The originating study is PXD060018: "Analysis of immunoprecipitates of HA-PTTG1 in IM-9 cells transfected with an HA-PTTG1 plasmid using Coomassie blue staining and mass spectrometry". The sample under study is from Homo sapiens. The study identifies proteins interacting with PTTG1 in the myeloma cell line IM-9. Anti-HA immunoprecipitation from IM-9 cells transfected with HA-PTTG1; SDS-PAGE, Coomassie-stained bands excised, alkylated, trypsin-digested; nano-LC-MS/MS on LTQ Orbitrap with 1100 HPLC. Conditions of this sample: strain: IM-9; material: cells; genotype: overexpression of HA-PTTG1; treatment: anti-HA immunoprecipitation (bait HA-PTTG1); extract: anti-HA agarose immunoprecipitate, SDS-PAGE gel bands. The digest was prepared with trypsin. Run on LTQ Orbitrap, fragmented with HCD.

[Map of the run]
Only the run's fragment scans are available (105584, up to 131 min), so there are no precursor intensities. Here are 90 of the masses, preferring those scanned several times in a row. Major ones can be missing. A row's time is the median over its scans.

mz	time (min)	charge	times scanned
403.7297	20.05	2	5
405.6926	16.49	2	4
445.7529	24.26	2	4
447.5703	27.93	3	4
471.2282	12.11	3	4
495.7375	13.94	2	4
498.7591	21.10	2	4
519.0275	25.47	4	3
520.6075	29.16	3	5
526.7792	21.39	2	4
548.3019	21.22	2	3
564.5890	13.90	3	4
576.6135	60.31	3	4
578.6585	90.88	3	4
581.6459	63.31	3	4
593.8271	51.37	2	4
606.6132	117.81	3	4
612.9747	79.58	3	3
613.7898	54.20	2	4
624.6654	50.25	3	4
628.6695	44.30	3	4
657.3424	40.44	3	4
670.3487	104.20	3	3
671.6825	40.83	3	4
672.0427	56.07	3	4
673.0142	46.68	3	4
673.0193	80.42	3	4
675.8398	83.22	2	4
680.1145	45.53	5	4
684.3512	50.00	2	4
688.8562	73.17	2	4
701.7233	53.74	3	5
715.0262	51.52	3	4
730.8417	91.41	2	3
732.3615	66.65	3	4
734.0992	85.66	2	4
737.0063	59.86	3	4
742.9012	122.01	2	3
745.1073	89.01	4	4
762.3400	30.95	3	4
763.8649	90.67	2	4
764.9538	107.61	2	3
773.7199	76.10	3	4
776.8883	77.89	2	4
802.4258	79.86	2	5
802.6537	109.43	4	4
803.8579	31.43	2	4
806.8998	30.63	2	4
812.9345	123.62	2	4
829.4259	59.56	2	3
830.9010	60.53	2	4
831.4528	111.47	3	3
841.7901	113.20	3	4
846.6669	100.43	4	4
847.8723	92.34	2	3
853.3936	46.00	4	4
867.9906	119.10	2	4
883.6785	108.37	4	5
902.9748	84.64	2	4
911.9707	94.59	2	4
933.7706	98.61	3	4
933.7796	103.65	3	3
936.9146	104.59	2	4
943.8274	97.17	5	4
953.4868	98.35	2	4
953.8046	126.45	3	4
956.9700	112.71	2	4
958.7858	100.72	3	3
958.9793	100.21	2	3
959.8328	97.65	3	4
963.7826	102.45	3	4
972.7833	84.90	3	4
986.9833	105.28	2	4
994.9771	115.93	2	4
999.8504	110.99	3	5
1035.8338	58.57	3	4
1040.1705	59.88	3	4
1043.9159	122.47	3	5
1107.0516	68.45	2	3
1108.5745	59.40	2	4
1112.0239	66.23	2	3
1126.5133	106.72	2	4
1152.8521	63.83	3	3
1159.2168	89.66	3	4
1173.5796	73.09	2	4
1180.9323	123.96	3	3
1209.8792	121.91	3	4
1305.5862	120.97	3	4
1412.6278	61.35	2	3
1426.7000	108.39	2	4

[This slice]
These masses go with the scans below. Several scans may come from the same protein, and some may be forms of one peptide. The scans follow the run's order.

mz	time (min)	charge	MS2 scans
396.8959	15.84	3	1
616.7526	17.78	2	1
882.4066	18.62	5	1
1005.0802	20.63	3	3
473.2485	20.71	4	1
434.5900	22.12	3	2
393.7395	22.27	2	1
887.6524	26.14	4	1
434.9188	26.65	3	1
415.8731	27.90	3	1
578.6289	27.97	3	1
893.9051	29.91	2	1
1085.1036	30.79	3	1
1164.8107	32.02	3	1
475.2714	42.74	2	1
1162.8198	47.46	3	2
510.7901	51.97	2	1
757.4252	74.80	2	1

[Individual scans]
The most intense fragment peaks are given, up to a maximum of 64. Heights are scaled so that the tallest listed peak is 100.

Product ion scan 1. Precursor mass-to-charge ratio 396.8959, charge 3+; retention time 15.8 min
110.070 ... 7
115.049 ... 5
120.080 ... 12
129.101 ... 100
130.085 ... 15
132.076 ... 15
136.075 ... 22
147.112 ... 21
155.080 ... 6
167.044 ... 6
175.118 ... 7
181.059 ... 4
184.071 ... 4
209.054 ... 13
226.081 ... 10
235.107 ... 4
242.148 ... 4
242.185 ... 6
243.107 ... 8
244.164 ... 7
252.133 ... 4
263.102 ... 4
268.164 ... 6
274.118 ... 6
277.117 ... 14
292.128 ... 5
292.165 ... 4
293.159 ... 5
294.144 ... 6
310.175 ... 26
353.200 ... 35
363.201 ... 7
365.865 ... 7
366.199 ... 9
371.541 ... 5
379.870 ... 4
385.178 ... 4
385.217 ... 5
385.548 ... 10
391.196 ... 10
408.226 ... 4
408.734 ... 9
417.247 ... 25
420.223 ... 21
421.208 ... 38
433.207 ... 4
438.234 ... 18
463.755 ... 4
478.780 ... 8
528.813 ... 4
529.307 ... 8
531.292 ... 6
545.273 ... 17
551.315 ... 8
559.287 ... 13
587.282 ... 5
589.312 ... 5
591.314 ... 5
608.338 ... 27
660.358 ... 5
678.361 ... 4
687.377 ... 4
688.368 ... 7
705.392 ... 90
Possible sequences:
#1 NQLKPGLQYK [firm]
Fragment annotation: 129.101: y1-H2O, 130.085: y1-NH3, 136.075: imm Y, 147.112: y1, 155.080: int PG, 226.081: b2-NH3, 242.148: int QL, 242.185: int LK, 243.107: b2, 268.164: int PGL, 292.128: int QY, 292.165: y2-H2O, 310.175: y2, 353.200: y6 2+, 408.734: y7-NH3 2+, 417.247: y7 2+, 420.223: y3-H2O, 421.208: y3-NH3, 438.234: y3, 529.307: y9-NH3 2+, 551.315: y4, 559.287: int PGLQY, 591.314: y5-NH3, 608.338: y5, 688.368: y6-NH3, 705.392: y6

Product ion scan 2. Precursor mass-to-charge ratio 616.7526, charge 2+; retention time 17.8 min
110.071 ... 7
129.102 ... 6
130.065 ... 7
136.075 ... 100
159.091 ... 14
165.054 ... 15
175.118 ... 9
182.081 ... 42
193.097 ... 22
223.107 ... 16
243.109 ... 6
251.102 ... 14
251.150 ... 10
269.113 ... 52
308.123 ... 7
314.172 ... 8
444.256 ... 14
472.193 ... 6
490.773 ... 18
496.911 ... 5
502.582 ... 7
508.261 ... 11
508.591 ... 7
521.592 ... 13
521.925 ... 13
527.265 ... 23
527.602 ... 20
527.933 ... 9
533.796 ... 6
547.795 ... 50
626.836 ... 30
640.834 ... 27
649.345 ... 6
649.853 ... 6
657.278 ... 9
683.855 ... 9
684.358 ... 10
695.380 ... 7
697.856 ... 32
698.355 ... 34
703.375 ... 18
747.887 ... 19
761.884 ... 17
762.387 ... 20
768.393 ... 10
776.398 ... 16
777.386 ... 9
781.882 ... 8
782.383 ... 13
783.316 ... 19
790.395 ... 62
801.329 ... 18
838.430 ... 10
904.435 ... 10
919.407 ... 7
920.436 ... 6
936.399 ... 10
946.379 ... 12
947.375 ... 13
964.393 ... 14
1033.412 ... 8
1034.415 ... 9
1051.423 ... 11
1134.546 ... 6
Possible sequences:
#1 GYNHGQGSYSY [firm]
Fragment annotation: 110.071: imm H, 136.075: imm Y, 182.081: y1, 193.097: a2, 243.109: int GQG, 251.102: y2-H2O, 269.113: y2, 308.123: int GSY, 472.193: b4, 657.278: b6, 783.316: b8-H2O, 801.329: b8, 936.399: a9, 946.379: b9-H2O, 947.375: b9-NH3, 964.393: b9, 1033.412: b10-H2O, 1034.415: b10-H2O isotope, 1051.423: b10

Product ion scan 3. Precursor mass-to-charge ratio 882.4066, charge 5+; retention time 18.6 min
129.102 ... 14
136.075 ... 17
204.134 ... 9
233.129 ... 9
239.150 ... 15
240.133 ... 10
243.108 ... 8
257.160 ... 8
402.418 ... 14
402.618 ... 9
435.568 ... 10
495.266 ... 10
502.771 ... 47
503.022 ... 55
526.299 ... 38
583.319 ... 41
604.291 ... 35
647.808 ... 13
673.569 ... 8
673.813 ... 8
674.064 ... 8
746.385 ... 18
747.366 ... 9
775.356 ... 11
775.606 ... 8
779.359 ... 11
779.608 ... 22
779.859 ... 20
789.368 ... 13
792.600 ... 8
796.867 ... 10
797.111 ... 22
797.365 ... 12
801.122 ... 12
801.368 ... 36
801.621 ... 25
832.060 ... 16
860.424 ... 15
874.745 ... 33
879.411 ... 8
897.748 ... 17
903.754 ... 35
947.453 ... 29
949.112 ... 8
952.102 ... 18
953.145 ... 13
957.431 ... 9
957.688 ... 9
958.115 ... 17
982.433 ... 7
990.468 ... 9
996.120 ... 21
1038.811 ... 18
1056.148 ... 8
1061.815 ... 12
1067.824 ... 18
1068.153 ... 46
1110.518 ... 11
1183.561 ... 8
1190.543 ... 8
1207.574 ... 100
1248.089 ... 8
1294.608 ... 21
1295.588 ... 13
Possible sequences:
#1 KQPHGGQQKPSYGSGYQSHQGQQQSYNQSPYSNYGPPQGK [good]
Fragment annotation: 129.102: y1-H2O, 136.075: imm Y, 204.134: y2, 239.150: b2-H2O, 240.133: b2-NH3, 243.108: int NQ, 257.160: b2, 495.266: b9 2+, 526.299: y5, 583.319: y6, 604.291: y11 2+, 647.808: y12 2+, 746.385: y7, 789.368: b22 3+, 832.060: b23 3+, 860.424: y8, 874.745: b24 3+, 903.754: b25 3+, 947.453: y9, 958.115: b26 3+, 996.120: b27 3+, 1038.811: b28 3+, 1067.824: b29 3+, 1068.153: b29 3+ isotope, 1110.518: y10, 1183.561: b22 2+, 1190.543: y11-NH3, 1207.574: y11, 1294.608: y12

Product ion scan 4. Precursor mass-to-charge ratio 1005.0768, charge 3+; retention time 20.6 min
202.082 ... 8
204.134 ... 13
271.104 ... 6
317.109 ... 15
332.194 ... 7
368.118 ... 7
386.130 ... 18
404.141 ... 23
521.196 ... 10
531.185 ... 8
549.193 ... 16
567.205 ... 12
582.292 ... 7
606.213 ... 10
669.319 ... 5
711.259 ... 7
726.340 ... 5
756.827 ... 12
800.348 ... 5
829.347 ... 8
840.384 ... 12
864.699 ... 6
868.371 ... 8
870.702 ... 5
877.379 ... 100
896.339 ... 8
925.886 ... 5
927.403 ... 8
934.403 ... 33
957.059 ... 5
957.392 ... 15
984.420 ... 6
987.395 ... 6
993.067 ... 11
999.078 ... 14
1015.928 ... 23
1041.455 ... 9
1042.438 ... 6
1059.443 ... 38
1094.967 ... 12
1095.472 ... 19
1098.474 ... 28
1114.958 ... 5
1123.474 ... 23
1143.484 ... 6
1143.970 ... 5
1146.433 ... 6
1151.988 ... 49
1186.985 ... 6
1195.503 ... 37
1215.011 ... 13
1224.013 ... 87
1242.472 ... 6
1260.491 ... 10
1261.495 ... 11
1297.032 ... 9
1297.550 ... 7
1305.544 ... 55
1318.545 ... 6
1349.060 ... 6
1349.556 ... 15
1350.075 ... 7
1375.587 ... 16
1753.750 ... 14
Possible sequences:
#1 SGGN(deam)SYGSGGASYNPGSHGGYGGGSGGGSSYQGK [firm]
Fragment annotation: 202.082: b3, 204.134: y2, 317.109: b4, 332.194: y3, 386.130: b5-H2O, 404.141: b5, 549.193: b6-H2O, 567.205: b6, 582.292: y5, 606.213: b7-H2O, 669.319: y6, 711.259: b8, 726.340: y7, 756.827: y17 2+, 800.348: y18 2+, 840.384: y9, 868.371: y20-H2O 2+, 877.379: y20 2+, 896.339: b11, 925.886: y21-NH3 2+, 934.403: y21 2+, 957.059: y32 3+, 957.392: y32 3+ isotope, 999.078: p-H2O 3+, 1015.928: y22 2+, 1041.455: y12, 1059.443: y23 2+, 1094.967: y24 2+, 1095.472: y24 2+ isotope, 1098.474: y13, 1114.958: y25-NH3 2+, 1123.474: y25 2+, 1143.484: y26-NH3 2+, 1146.433: b13, 1151.988: y26 2+, 1186.985: y27-NH3 2+, 1195.503: y27 2+, 1215.011: y28-H2O 2+, 1224.013: y28 2+, 1242.472: b14-H2O, 1297.032: y29-NH3 2+, 1305.544: y29 2+, 1349.060: y30 2+, 1349.556: y30 2+ isotope, 1375.587: y16, 1753.750: y20

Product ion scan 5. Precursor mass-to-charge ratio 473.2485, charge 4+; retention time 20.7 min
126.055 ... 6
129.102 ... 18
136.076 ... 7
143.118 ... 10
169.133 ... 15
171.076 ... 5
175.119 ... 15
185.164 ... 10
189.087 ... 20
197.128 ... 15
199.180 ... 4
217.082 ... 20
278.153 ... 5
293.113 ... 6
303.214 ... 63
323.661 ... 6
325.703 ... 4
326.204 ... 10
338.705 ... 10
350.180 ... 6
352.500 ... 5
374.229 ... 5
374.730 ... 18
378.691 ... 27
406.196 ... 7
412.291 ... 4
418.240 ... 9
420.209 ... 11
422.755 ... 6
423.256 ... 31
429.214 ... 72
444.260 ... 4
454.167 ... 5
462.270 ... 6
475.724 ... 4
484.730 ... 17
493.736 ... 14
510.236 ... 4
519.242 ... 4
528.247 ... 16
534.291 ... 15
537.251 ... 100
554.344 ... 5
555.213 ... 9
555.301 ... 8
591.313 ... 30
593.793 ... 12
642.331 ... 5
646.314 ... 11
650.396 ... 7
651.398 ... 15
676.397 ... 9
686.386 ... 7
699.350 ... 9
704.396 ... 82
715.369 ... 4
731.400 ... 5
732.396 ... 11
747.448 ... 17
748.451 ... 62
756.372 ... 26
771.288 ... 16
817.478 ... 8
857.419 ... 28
Possible sequences:
#1 GLKYELISETGGSHDKR [firm]
Fragment annotation: 136.076: imm Y, 143.118: a2, 175.119: y1, 189.087: int SE-CO, 217.082: int SE, 278.153: y4 2+, 293.113: int YE, 303.214: y2, 350.180: y6 2+, 378.691: y7 2+, 406.196: int YEL, 418.240: y3, 420.209: y8-H2O 2+, 429.214: y8 2+, 444.260: b4-H2O, 462.270: b4, 484.730: y9-H2O 2+, 493.736: y9 2+, 528.247: y10-H2O 2+, 534.291: int LKYE, 537.251: y10 2+, 555.301: y4, 591.313: b5, 593.793: y11 2+, 642.331: y5, 676.397: a6, 686.386: b6-H2O, 699.350: y6, 704.396: b6, 756.372: y7, 817.478: b7, 857.419: y8

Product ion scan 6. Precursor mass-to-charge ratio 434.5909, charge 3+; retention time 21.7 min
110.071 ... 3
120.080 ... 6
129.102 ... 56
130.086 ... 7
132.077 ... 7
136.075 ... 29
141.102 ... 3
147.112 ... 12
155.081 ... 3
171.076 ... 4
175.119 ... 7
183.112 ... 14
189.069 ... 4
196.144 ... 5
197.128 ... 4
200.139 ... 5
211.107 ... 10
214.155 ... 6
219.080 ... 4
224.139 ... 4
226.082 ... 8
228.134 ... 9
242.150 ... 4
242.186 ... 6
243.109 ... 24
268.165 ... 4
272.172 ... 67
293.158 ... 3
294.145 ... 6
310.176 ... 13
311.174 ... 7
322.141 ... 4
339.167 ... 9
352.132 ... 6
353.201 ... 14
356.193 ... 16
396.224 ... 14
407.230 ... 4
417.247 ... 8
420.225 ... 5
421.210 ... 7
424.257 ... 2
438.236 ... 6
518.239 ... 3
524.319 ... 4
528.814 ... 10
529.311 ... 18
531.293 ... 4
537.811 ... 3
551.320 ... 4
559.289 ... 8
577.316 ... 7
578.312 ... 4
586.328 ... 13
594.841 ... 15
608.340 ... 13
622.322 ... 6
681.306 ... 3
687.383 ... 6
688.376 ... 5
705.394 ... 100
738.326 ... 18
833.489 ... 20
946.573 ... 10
Relative to scan 1, this peptide measures about 113.09 Da heavier. The peaks in common include scan 1's y1, y2, y3, y4, y5, y6, y6 2+ and y7 2+. Moved by the same mass: that scan's b2 to 356.193 (b3 here).
Possible sequences:
#1 LNQLKPGLQYK [firm]
Fragment annotation: 129.102: y1-H2O, 130.086: y1-NH3, 136.075: imm Y, 147.112: y1, 155.081: int PG, 200.139: a2, 211.107: b2-NH3, 214.155: int QL-CO, 228.134: b2, 242.150: int QL, 242.186: int LK, 243.109: int NQ, 268.165: int PGL, 310.176: y2, 339.167: b3-NH3, 353.201: y6 2+, 356.193: b3, 396.224: int PGLQ, 417.247: y7 2+, 420.225: y3-H2O, 421.210: y3-NH3, 424.257: b8-NH3 2+, 438.236: y3, 529.311: y9-NH3 2+, 551.320: y4, 559.289: int PGLQY, 586.328: y10-NH3 2+, 594.841: y10 2+, 608.340: y5, 705.394: y6, 833.489: y7, 946.573: y8

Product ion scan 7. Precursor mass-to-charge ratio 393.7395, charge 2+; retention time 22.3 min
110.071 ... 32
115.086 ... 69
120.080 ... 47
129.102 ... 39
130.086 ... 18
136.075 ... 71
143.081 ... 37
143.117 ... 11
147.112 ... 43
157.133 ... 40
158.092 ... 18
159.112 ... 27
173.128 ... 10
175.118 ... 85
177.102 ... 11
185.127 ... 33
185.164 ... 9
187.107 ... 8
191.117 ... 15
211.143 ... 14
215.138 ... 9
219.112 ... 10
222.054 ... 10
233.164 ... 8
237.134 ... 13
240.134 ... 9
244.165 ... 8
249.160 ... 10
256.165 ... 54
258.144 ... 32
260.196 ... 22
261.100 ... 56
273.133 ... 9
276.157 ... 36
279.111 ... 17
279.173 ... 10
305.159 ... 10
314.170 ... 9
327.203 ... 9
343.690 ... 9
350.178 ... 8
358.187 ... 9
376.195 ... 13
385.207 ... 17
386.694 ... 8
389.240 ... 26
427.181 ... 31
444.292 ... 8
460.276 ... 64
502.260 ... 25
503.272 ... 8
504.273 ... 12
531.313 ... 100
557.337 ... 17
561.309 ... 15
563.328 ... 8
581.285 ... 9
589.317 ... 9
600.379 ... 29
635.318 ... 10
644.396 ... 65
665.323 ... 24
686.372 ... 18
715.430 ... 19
Possible sequences:
#1 AALAALEK [firm]
Fragment annotation: 115.086: a2, 129.102: y1-H2O, 130.086: y1-NH3, 143.081: b2, 147.112: y1, 256.165: b3, 258.144: y2-H2O, 276.157: y2, 314.170: int ALE, 327.203: b4, 385.207: int AALE, 389.240: y3, 460.276: y4, 531.313: y5, 644.396: y6, 715.430: y7

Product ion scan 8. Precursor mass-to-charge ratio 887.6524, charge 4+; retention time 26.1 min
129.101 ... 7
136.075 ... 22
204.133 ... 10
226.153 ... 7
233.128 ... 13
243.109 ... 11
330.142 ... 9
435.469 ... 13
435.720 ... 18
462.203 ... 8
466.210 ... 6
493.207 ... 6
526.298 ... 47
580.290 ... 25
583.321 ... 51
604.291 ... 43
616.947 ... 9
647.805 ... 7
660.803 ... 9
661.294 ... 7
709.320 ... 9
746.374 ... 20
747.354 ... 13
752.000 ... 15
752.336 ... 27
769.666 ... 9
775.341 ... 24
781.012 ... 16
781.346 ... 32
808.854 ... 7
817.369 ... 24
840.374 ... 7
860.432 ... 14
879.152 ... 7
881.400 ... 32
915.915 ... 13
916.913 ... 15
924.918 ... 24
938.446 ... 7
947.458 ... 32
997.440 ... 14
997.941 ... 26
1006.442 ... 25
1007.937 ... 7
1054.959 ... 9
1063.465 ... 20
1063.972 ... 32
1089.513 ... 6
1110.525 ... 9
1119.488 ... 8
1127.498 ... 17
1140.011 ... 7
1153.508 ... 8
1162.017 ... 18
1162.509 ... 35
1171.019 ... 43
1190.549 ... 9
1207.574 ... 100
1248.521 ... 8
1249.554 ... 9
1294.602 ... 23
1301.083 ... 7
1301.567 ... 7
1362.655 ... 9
Relative to scan 3, this peptide measures about 860.42 Da lighter. Shared peaks include scan 3's y7, y8, y9, y10, y11, y11 2+, y12 and y12 2+. Moved by the same mass, divided by the ion's charge: that scan's b25 3+ to 616.947 (b17 3+ here), b27 3+ to 709.320 (b19 3+ here), b28 3+ to 752.000 (b20 3+ here), b29 3+ to 781.012 (b21 3+ here).
Possible sequences:
#1 KPSYGSGYQSHQGQQQSYNQSPYSNYGPPQGK [firm]
Fragment annotation: 129.101: y1-H2O, 136.075: imm Y, 204.133: y2, 226.153: b2, 243.109: int NQ, 330.142: int NQS, 493.207: int QSYN, 526.298: y5, 583.321: y6, 604.291: y11 2+, 616.947: b17 3+, 647.805: y12 2+, 660.803: b12 2+, 709.320: b19 3+, 746.374: y7, 752.000: b20 3+, 752.336: b20 3+ isotope, 781.012: b21 3+, 781.346: b21 3+ isotope, 808.854: b15-NH3 2+, 817.369: b15 2+, 840.374: b8, 860.432: y8, 881.400: b16 2+, 915.915: b17-H2O 2+, 924.918: b17 2+, 947.458: y9, 997.440: b18-H2O 2+, 997.941: b18-NH3 2+, 1006.442: b18 2+, 1054.959: b19-NH3 2+, 1063.465: b19 2+, 1063.972: b19 2+ isotope, 1110.525: y10, 1127.498: b20 2+, 1162.017: b21-H2O 2+, 1162.509: b21-NH3 2+, 1171.019: b21 2+, 1190.549: y11-NH3, 1207.574: y11, 1294.602: y12, 1301.083: b23 2+

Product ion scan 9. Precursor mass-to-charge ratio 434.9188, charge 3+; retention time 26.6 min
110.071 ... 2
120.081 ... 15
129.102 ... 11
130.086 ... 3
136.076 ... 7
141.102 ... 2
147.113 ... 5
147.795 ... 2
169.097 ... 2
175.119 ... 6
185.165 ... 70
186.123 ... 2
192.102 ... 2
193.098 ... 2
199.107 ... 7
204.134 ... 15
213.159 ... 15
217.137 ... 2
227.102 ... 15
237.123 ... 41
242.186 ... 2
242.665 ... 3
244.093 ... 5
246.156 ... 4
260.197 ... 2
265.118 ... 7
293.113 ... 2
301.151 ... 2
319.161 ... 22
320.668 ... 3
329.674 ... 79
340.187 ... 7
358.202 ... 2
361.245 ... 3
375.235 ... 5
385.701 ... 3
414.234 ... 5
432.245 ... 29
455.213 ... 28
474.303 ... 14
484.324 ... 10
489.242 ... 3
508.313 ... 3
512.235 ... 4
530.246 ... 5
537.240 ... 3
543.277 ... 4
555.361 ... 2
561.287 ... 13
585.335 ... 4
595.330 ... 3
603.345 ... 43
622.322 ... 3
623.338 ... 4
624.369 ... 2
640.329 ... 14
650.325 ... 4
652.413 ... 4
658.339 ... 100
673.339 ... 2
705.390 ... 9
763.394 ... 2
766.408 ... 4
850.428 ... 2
Possible sequences: unknown

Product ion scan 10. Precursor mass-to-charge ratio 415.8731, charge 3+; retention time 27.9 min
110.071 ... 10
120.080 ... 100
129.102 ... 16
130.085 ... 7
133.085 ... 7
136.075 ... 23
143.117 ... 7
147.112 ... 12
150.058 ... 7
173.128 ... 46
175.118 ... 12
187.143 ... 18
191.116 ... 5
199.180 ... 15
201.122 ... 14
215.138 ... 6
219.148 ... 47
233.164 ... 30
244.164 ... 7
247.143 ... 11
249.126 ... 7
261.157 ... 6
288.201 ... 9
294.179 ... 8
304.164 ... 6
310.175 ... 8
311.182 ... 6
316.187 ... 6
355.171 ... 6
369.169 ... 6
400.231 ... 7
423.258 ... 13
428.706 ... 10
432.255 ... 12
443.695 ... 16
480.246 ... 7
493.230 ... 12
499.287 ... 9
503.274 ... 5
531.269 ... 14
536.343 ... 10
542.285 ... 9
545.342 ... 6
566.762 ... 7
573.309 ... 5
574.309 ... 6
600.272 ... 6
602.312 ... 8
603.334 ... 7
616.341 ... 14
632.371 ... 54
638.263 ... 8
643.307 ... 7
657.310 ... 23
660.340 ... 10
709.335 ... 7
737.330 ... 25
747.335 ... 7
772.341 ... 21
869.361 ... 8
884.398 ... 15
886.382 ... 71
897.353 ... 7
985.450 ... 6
Possible sequences:
#1 IFVNDDRHVM [firm]
Fragment annotation: 110.071: imm H, 120.080: imm F, 150.058: y1, 233.164: a2, 249.126: y2, 261.157: b2, 443.695: y7 2+, 493.230: y8 2+, 542.285: y4, 566.762: y9 2+, 657.310: y5, 772.341: y6, 869.361: y7-NH3, 886.382: y7, 985.450: y8

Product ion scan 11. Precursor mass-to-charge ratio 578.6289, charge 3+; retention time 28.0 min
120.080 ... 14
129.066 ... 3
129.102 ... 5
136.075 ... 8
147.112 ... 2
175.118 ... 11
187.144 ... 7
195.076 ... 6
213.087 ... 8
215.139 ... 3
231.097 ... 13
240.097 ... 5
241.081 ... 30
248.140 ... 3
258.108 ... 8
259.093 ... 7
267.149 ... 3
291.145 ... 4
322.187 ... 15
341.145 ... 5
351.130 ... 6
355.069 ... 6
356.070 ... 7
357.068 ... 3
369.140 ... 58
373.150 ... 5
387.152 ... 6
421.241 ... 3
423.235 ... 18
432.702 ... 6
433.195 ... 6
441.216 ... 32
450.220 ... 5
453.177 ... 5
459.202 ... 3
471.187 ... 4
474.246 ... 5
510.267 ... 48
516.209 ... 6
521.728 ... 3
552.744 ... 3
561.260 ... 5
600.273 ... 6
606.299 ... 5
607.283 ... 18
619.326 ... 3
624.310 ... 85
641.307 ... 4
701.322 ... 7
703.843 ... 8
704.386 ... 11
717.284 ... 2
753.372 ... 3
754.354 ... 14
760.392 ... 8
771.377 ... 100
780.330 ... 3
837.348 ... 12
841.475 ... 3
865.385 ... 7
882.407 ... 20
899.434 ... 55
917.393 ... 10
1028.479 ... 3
Compared with scan 5, this peptide measures about 156.10 Da lighter. Shared peaks include that scan's b6. Shifted by that mass, divided by the ion's charge: scan 5's y2 to 147.112 (y1 here), y7 to 600.273 (y6 here), y8 to 701.322 (y7 here), y10 2+ to 459.202 (y9 2+ here).
Possible sequences:
#1 GLKYELISETGGSHDK [good]
Fragment annotation: 129.102: y1-H2O, 136.075: imm Y, 147.112: y1, 459.202: y9 2+, 600.273: y6, 701.322: y7, 704.386: b6, 917.393: y9
Probably co-isolated: EEQFNSTFR [z=2] - 175.118: y1, 259.093: b2, 322.187: y2, 387.152: b3, 423.235: y3, 510.267: y4, 624.310: y5, 771.377: y6, 899.434: y7, 1028.479: y8

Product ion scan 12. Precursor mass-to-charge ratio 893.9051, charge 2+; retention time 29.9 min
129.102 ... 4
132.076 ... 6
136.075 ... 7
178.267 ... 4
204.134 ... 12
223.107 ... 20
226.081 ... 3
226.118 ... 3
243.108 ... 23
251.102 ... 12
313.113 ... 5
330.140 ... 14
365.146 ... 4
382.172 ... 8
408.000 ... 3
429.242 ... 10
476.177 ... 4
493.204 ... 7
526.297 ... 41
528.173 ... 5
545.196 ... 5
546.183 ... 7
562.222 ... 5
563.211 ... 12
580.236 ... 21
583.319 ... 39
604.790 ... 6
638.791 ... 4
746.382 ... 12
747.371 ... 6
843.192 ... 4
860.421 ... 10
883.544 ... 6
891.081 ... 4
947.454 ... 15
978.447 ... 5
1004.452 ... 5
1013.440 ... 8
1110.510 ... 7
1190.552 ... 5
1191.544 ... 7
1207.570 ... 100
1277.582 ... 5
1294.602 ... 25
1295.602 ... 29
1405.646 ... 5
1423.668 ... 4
Relative to scan 8, this peptide measures about 1760.78 Da lighter. The peaks in common include that scan's y5, y6, y7, y8, y9, y10, y11 and y12.
Possible sequences:
#1 SYNQSPYSNYGPPQGK [firm]
Fragment annotation: 129.102: y1-H2O, 136.075: imm Y, 204.134: y2, 223.107: a2, 226.118: int PQ, 243.108: int NQ, 251.102: b2, 330.140: int NQS, 365.146: b3, 429.242: y4, 476.177: b4-NH3, 493.204: b4, 526.297: y5, 562.222: b5-H2O, 563.211: b5-NH3, 580.236: b5, 583.319: y6, 746.382: y7, 860.421: y8, 947.454: y9, 1110.510: y10, 1190.552: y11-NH3, 1207.570: y11, 1277.582: y12-NH3, 1294.602: y12, 1295.602: y12 isotope, 1405.646: y13-NH3

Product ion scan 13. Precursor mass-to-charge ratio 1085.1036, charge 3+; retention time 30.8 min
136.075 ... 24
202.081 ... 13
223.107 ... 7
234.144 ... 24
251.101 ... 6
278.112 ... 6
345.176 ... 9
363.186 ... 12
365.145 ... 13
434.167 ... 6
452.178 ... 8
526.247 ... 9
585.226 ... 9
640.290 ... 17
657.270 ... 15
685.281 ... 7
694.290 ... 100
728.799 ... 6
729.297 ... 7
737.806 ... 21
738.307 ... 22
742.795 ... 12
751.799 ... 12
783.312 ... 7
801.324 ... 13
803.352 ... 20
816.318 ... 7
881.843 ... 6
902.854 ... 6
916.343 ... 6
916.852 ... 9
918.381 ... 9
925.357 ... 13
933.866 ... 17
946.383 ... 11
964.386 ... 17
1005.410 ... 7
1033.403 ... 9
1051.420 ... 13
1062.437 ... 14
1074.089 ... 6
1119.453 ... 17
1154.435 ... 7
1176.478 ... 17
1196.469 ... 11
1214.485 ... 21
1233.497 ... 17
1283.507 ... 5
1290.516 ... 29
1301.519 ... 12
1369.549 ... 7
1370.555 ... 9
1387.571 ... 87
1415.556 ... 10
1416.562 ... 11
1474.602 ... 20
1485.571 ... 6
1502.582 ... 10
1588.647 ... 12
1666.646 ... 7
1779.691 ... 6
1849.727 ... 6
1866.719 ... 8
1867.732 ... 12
Against scan 2, the neutral mass is about 2020.80 Da heavier. Recurring here: scan 2's b6, b8, b9 and b10.
Possible sequences:
#1 GYNHGQGSYSYSNSYNSPGGGGGSDYNYESK [firm]
Fragment annotation: 136.075: imm Y, 202.081: int SN, 223.107: int SY-CO, 234.144: y2, 251.101: int SY, 278.112: int YN, 345.176: y3-H2O, 363.186: y3, 365.145: int YSN, 452.178: int SYSN, 526.247: y4, 640.290: y5, 657.270: b6, 685.281: y14-H2O 2+, 694.290: y14 2+, 728.799: y15-H2O 2+, 729.297: y15-NH3 2+, 737.806: y15 2+, 738.307: y15 2+ isotope, 742.795: b14-H2O 2+, 751.799: b14 2+, 783.312: b8-H2O, 801.324: b8, 803.352: y6, 881.843: b16-NH3 2+, 918.381: y7, 925.357: b17-NH3 2+, 933.866: b17 2+, 946.383: b9-H2O, 964.386: b9, 1005.410: y8, 1033.403: b10-H2O, 1051.420: b10, 1062.437: y9, 1119.453: y10, 1176.478: y11, 1196.469: b11-H2O, 1214.485: b11, 1233.497: y12, 1283.507: b12-H2O, 1290.516: y13, 1301.519: b12, 1369.549: y14-H2O, 1370.555: y14-NH3, 1387.571: y14, 1415.556: b13, 1416.562: b13 isotope, 1474.602: y15, 1485.571: b14-NH3, 1502.582: b14, 1588.647: y16, 1779.691: b16, 1866.719: b17, 1867.732: b17 isotope

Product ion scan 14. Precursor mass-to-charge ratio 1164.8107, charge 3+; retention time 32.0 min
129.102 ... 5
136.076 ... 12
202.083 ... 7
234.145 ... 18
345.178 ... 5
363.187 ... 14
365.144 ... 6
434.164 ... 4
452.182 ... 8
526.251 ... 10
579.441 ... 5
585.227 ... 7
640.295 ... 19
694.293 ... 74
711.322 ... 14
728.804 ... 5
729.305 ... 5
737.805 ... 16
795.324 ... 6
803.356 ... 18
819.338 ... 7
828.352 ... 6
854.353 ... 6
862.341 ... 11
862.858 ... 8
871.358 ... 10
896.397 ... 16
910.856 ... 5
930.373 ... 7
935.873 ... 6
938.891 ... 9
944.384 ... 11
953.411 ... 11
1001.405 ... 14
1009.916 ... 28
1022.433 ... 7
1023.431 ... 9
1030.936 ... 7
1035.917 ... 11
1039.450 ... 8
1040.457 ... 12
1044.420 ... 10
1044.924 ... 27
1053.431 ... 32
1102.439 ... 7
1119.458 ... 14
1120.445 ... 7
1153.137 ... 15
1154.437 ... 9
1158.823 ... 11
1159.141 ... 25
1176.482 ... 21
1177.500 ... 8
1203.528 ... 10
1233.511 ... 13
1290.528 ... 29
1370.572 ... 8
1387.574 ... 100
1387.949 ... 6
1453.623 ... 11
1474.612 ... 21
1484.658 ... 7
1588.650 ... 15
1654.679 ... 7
Compared with scan 13, this peptide measures about 239.12 Da heavier. The peaks in common include scan 13's y10, y11, y12, y14, y14 2+, y15, y15 2+ and y16. Moved by the same mass: that scan's b6 to 896.397 (b8 here), b8 to 1040.457 (b10 here), b9 to 1203.528 (b11 here), b10 to 1290.528 (b12 here), b11 to 1453.623 (b13 here).
Possible sequences:
#1 (pyro)-QKGYNHGQGSYSYSNSYNSPGGGGGSDYNYESK [firm]
Fragment annotation: 129.102: y1-H2O, 136.076: imm Y, 202.083: int SN, 234.145: y2, 345.178: y3-H2O, 363.187: y3, 365.144: int YSN, 526.251: y4, 640.295: y5, 694.293: y14 2+, 711.322: b6, 728.804: y15-H2O 2+, 729.305: y15-NH3 2+, 737.805: y15 2+, 803.356: y6, 819.338: b15-NH3 2+, 862.858: b16-NH3 2+, 871.358: b16 2+, 896.397: b8, 910.856: y18-H2O 2+, 944.384: b17-NH3 2+, 953.411: b9, 1001.405: b18-NH3 2+, 1009.916: b18 2+, 1022.433: b10-H2O, 1023.431: b10-NH3, 1040.457: b10, 1044.420: y9-H2O, 1044.924: b19-NH3 2+, 1053.431: b19 2+, 1102.439: y10-NH3, 1119.458: y10, 1158.823: p-H2O 3+, 1159.141: p-NH3 3+, 1176.482: y11, 1203.528: b11, 1233.511: y12, 1290.528: b12, 1387.574: y14, 1453.623: b13, 1474.612: y15, 1588.650: y16, 1654.679: b15

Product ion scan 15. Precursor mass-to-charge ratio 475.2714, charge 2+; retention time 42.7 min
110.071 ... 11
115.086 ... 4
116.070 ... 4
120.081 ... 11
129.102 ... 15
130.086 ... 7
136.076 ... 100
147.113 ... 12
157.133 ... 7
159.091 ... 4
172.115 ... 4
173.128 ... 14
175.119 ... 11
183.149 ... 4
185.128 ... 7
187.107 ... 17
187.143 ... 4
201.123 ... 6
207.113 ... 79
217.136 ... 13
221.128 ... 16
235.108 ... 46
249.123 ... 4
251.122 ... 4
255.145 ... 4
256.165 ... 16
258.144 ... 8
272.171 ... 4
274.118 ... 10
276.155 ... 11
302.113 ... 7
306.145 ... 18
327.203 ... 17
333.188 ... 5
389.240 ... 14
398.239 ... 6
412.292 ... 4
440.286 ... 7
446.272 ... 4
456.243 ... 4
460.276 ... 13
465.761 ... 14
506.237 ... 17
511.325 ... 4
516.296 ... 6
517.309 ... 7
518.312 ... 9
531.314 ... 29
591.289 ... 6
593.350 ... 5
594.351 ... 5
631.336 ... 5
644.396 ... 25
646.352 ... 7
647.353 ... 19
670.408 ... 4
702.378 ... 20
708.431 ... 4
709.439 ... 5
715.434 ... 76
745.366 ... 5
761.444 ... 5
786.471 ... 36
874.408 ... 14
Against scan 7, the neutral mass is about 163.06 Da heavier. Shared peaks include that scan's y1, y2, y3, y4, y5, y6 and y7. Moved by the same mass: that scan's b2 to 306.145 (b3 here).
Possible sequences:
#1 YAALAALEK [firm]
Fragment annotation: 129.102: y1-H2O, 130.086: y1-NH3, 136.076: imm Y, 147.113: y1, 157.133: int AL-CO, 185.128: int AL, 207.113: a2, 235.108: b2, 256.165: int AAL, 258.144: y2-H2O, 276.155: y2, 306.145: b3, 327.203: int AALA, 389.240: y3, 460.276: y4, 531.314: y5, 644.396: y6, 715.434: y7, 786.471: y8

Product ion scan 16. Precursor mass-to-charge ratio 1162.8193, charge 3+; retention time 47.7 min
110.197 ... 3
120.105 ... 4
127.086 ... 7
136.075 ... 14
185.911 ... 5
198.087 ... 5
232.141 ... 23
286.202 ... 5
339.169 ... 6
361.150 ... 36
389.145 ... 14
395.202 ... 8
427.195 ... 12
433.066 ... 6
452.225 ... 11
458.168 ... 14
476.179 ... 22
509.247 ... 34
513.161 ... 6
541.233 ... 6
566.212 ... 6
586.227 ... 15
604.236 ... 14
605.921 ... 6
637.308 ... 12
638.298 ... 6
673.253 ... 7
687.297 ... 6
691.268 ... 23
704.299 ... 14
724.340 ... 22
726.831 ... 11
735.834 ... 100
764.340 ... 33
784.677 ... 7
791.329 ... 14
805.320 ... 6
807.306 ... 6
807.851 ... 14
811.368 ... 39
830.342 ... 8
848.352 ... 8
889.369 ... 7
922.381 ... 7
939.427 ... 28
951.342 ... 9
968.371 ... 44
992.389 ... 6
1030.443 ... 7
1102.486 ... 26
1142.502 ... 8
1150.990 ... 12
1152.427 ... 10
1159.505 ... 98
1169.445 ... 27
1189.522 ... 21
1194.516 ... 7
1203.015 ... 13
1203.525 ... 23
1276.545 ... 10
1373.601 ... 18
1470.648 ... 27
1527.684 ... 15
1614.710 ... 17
Possible sequences:
#1 (pyro)-QGGYSQSNYNSPGSGQNYSGPPSSYQSSQGGYGR [firm]
Fragment annotation: 136.075: imm Y, 198.087: a3, 232.141: y2, 339.169: int SGPP, 361.150: a4, 389.145: b4, 395.202: y3, 427.195: int PGSGQ, 452.225: y4, 458.168: b5-H2O, 476.179: b5, 509.247: y5, 541.233: int PGSGQN, 586.227: b6-H2O, 604.236: b6, 637.308: y6, 673.253: b7-H2O, 687.297: y13 2+, 691.268: b7, 724.340: y7, 726.831: y14-H2O 2+, 735.834: y14 2+, 764.340: y15 2+, 805.320: b8, 807.851: y16 2+, 811.368: y8, 939.427: y9, 951.342: b9-NH3, 968.371: b9, 1030.443: y20-NH3 2+, 1102.486: y10, 1150.990: y23-NH3 2+, 1152.427: b11-NH3, 1159.505: y23 2+, 1169.445: b11, 1189.522: y11, 1194.516: y24-NH3 2+, 1203.015: y24 2+, 1203.525: y24 2+ isotope, 1276.545: y12, 1373.601: y13, 1470.648: y14, 1527.684: y15, 1614.710: y16

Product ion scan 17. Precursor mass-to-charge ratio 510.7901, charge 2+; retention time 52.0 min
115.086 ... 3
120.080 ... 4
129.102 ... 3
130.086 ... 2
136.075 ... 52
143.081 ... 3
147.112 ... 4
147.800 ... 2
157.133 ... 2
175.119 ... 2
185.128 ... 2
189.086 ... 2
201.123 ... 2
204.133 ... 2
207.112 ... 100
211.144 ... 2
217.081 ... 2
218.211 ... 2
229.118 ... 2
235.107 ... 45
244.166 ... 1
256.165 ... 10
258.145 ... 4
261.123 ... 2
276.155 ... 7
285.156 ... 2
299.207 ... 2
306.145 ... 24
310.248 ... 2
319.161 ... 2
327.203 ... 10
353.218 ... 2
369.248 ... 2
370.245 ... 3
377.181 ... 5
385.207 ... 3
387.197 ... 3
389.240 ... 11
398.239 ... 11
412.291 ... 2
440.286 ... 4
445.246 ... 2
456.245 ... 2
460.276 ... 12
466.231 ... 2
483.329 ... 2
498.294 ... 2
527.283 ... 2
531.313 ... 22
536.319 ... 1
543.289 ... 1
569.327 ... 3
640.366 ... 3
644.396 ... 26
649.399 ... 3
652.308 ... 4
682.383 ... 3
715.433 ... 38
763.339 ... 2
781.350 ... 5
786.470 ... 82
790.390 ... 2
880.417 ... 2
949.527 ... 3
Compared with scan 15, this peptide measures about 71.04 Da heavier. Shared peaks include scan 15's y1, y2, y3, y4, y5, y6, y7 and y8. Shifted by that mass: that scan's b2 to 306.145 (b3 here), b3 to 377.181 (b4 here).
Possible sequences:
#1 AYAALAALEK [firm]
Fragment annotation: 115.086: int AA-CO, 129.102: y1-H2O, 130.086: y1-NH3, 136.075: imm Y, 143.081: int AA, 147.112: y1, 157.133: int AL-CO, 185.128: int AL, 207.112: a2, 235.107: b2, 256.165: int AAL, 258.145: y2-H2O, 276.155: y2, 306.145: b3, 327.203: int AALA, 369.248: int LAAL, 377.181: b4, 385.207: int AALE, 389.240: y3, 460.276: y4, 531.313: y5, 543.289: b6-H2O, 644.396: y6, 715.433: y7, 786.470: y8, 949.527: y9

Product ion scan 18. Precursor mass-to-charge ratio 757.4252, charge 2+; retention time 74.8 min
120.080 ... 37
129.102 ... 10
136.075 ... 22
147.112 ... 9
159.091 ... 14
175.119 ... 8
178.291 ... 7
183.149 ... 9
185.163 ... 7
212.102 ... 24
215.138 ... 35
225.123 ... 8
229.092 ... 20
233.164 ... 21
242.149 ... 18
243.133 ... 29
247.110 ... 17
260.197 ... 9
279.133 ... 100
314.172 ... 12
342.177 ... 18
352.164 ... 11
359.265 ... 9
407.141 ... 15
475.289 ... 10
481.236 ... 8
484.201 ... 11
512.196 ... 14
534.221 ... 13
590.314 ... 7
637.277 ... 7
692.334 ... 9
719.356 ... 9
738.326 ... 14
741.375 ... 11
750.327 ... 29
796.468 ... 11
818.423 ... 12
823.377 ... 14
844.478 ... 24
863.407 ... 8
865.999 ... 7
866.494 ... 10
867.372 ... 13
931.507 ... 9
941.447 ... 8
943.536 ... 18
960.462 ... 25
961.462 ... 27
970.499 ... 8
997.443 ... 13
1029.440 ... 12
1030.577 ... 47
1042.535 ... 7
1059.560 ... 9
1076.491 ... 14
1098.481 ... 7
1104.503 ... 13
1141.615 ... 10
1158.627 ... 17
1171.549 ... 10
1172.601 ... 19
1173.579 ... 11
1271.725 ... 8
Possible sequences:
#1 EILQSVDDAAIVIK [firm]
Fragment annotation: 129.102: y1-H2O, 147.112: y1, 215.138: a2, 225.123: b2-H2O, 243.133: b2, 260.197: y2, 359.265: y3, 844.478: y8, 943.536: y9, 1030.577: y10, 1141.615: y11-NH3, 1158.627: y11, 1271.725: y12

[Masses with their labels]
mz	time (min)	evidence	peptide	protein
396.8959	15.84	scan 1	NQLKPGLQYK	ILF3
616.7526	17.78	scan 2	GYNHGQGSYSY	ILF3
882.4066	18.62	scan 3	KQPHGGQQKPSYGSGYQSHQGQQQSYNQSPYSNYGPPQGK	ILF3
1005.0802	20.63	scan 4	SGGN(deam)SYGSGGASYNPGSHGGYGGGSGGGSSYQGK	ILF3
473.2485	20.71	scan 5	GLKYELISETGGSHDKR	ILF3 (or a close relative)
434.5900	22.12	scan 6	LNQLKPGLQYK	ILF3
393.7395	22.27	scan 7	AALAALEK	ILF3 (or a close relative)
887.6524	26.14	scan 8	KPSYGSGYQSHQGQQQSYNQSPYSNYGPPQGK	ILF3
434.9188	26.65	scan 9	not assigned	-
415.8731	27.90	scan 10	IFVNDDRHVM	ILF3
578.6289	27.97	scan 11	GLKYELISETGGSHDK	ILF3 (or a close relative)
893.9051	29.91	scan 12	SYNQSPYSNYGPPQGK	ILF3
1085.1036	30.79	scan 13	GYNHGQGSYSYSNSYNSPGGGGGSDYNYESK	ILF3
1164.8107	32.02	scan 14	(pyro)-QKGYNHGQGSYSYSNSYNSPGGGGGSDYNYESK	ILF3
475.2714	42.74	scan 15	YAALAALEK	ILF3
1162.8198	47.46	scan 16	(pyro)-QGGYSQSNYNSPGSGQNYSGPPSSYQSSQGGYGR	ILF3
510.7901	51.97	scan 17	AYAALAALEK	ILF3
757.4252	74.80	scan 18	EILQSVDDAAIVIK	ILF3

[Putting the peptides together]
- Scans 1, 2, 3, 4, 5, 6, 7, 8, 10, 11, 12, 13, 14, 15, 16, 17 and 18: 17 peptides of Interleukin enhancer-binding factor 3 (ILF3, Q12906). These scans cover residues 6-15, 145-158, 409-419, 538-554, 578-587, 734-806 and 816-883 of its 894 residues. 3 of the peptides could also come from a close relative.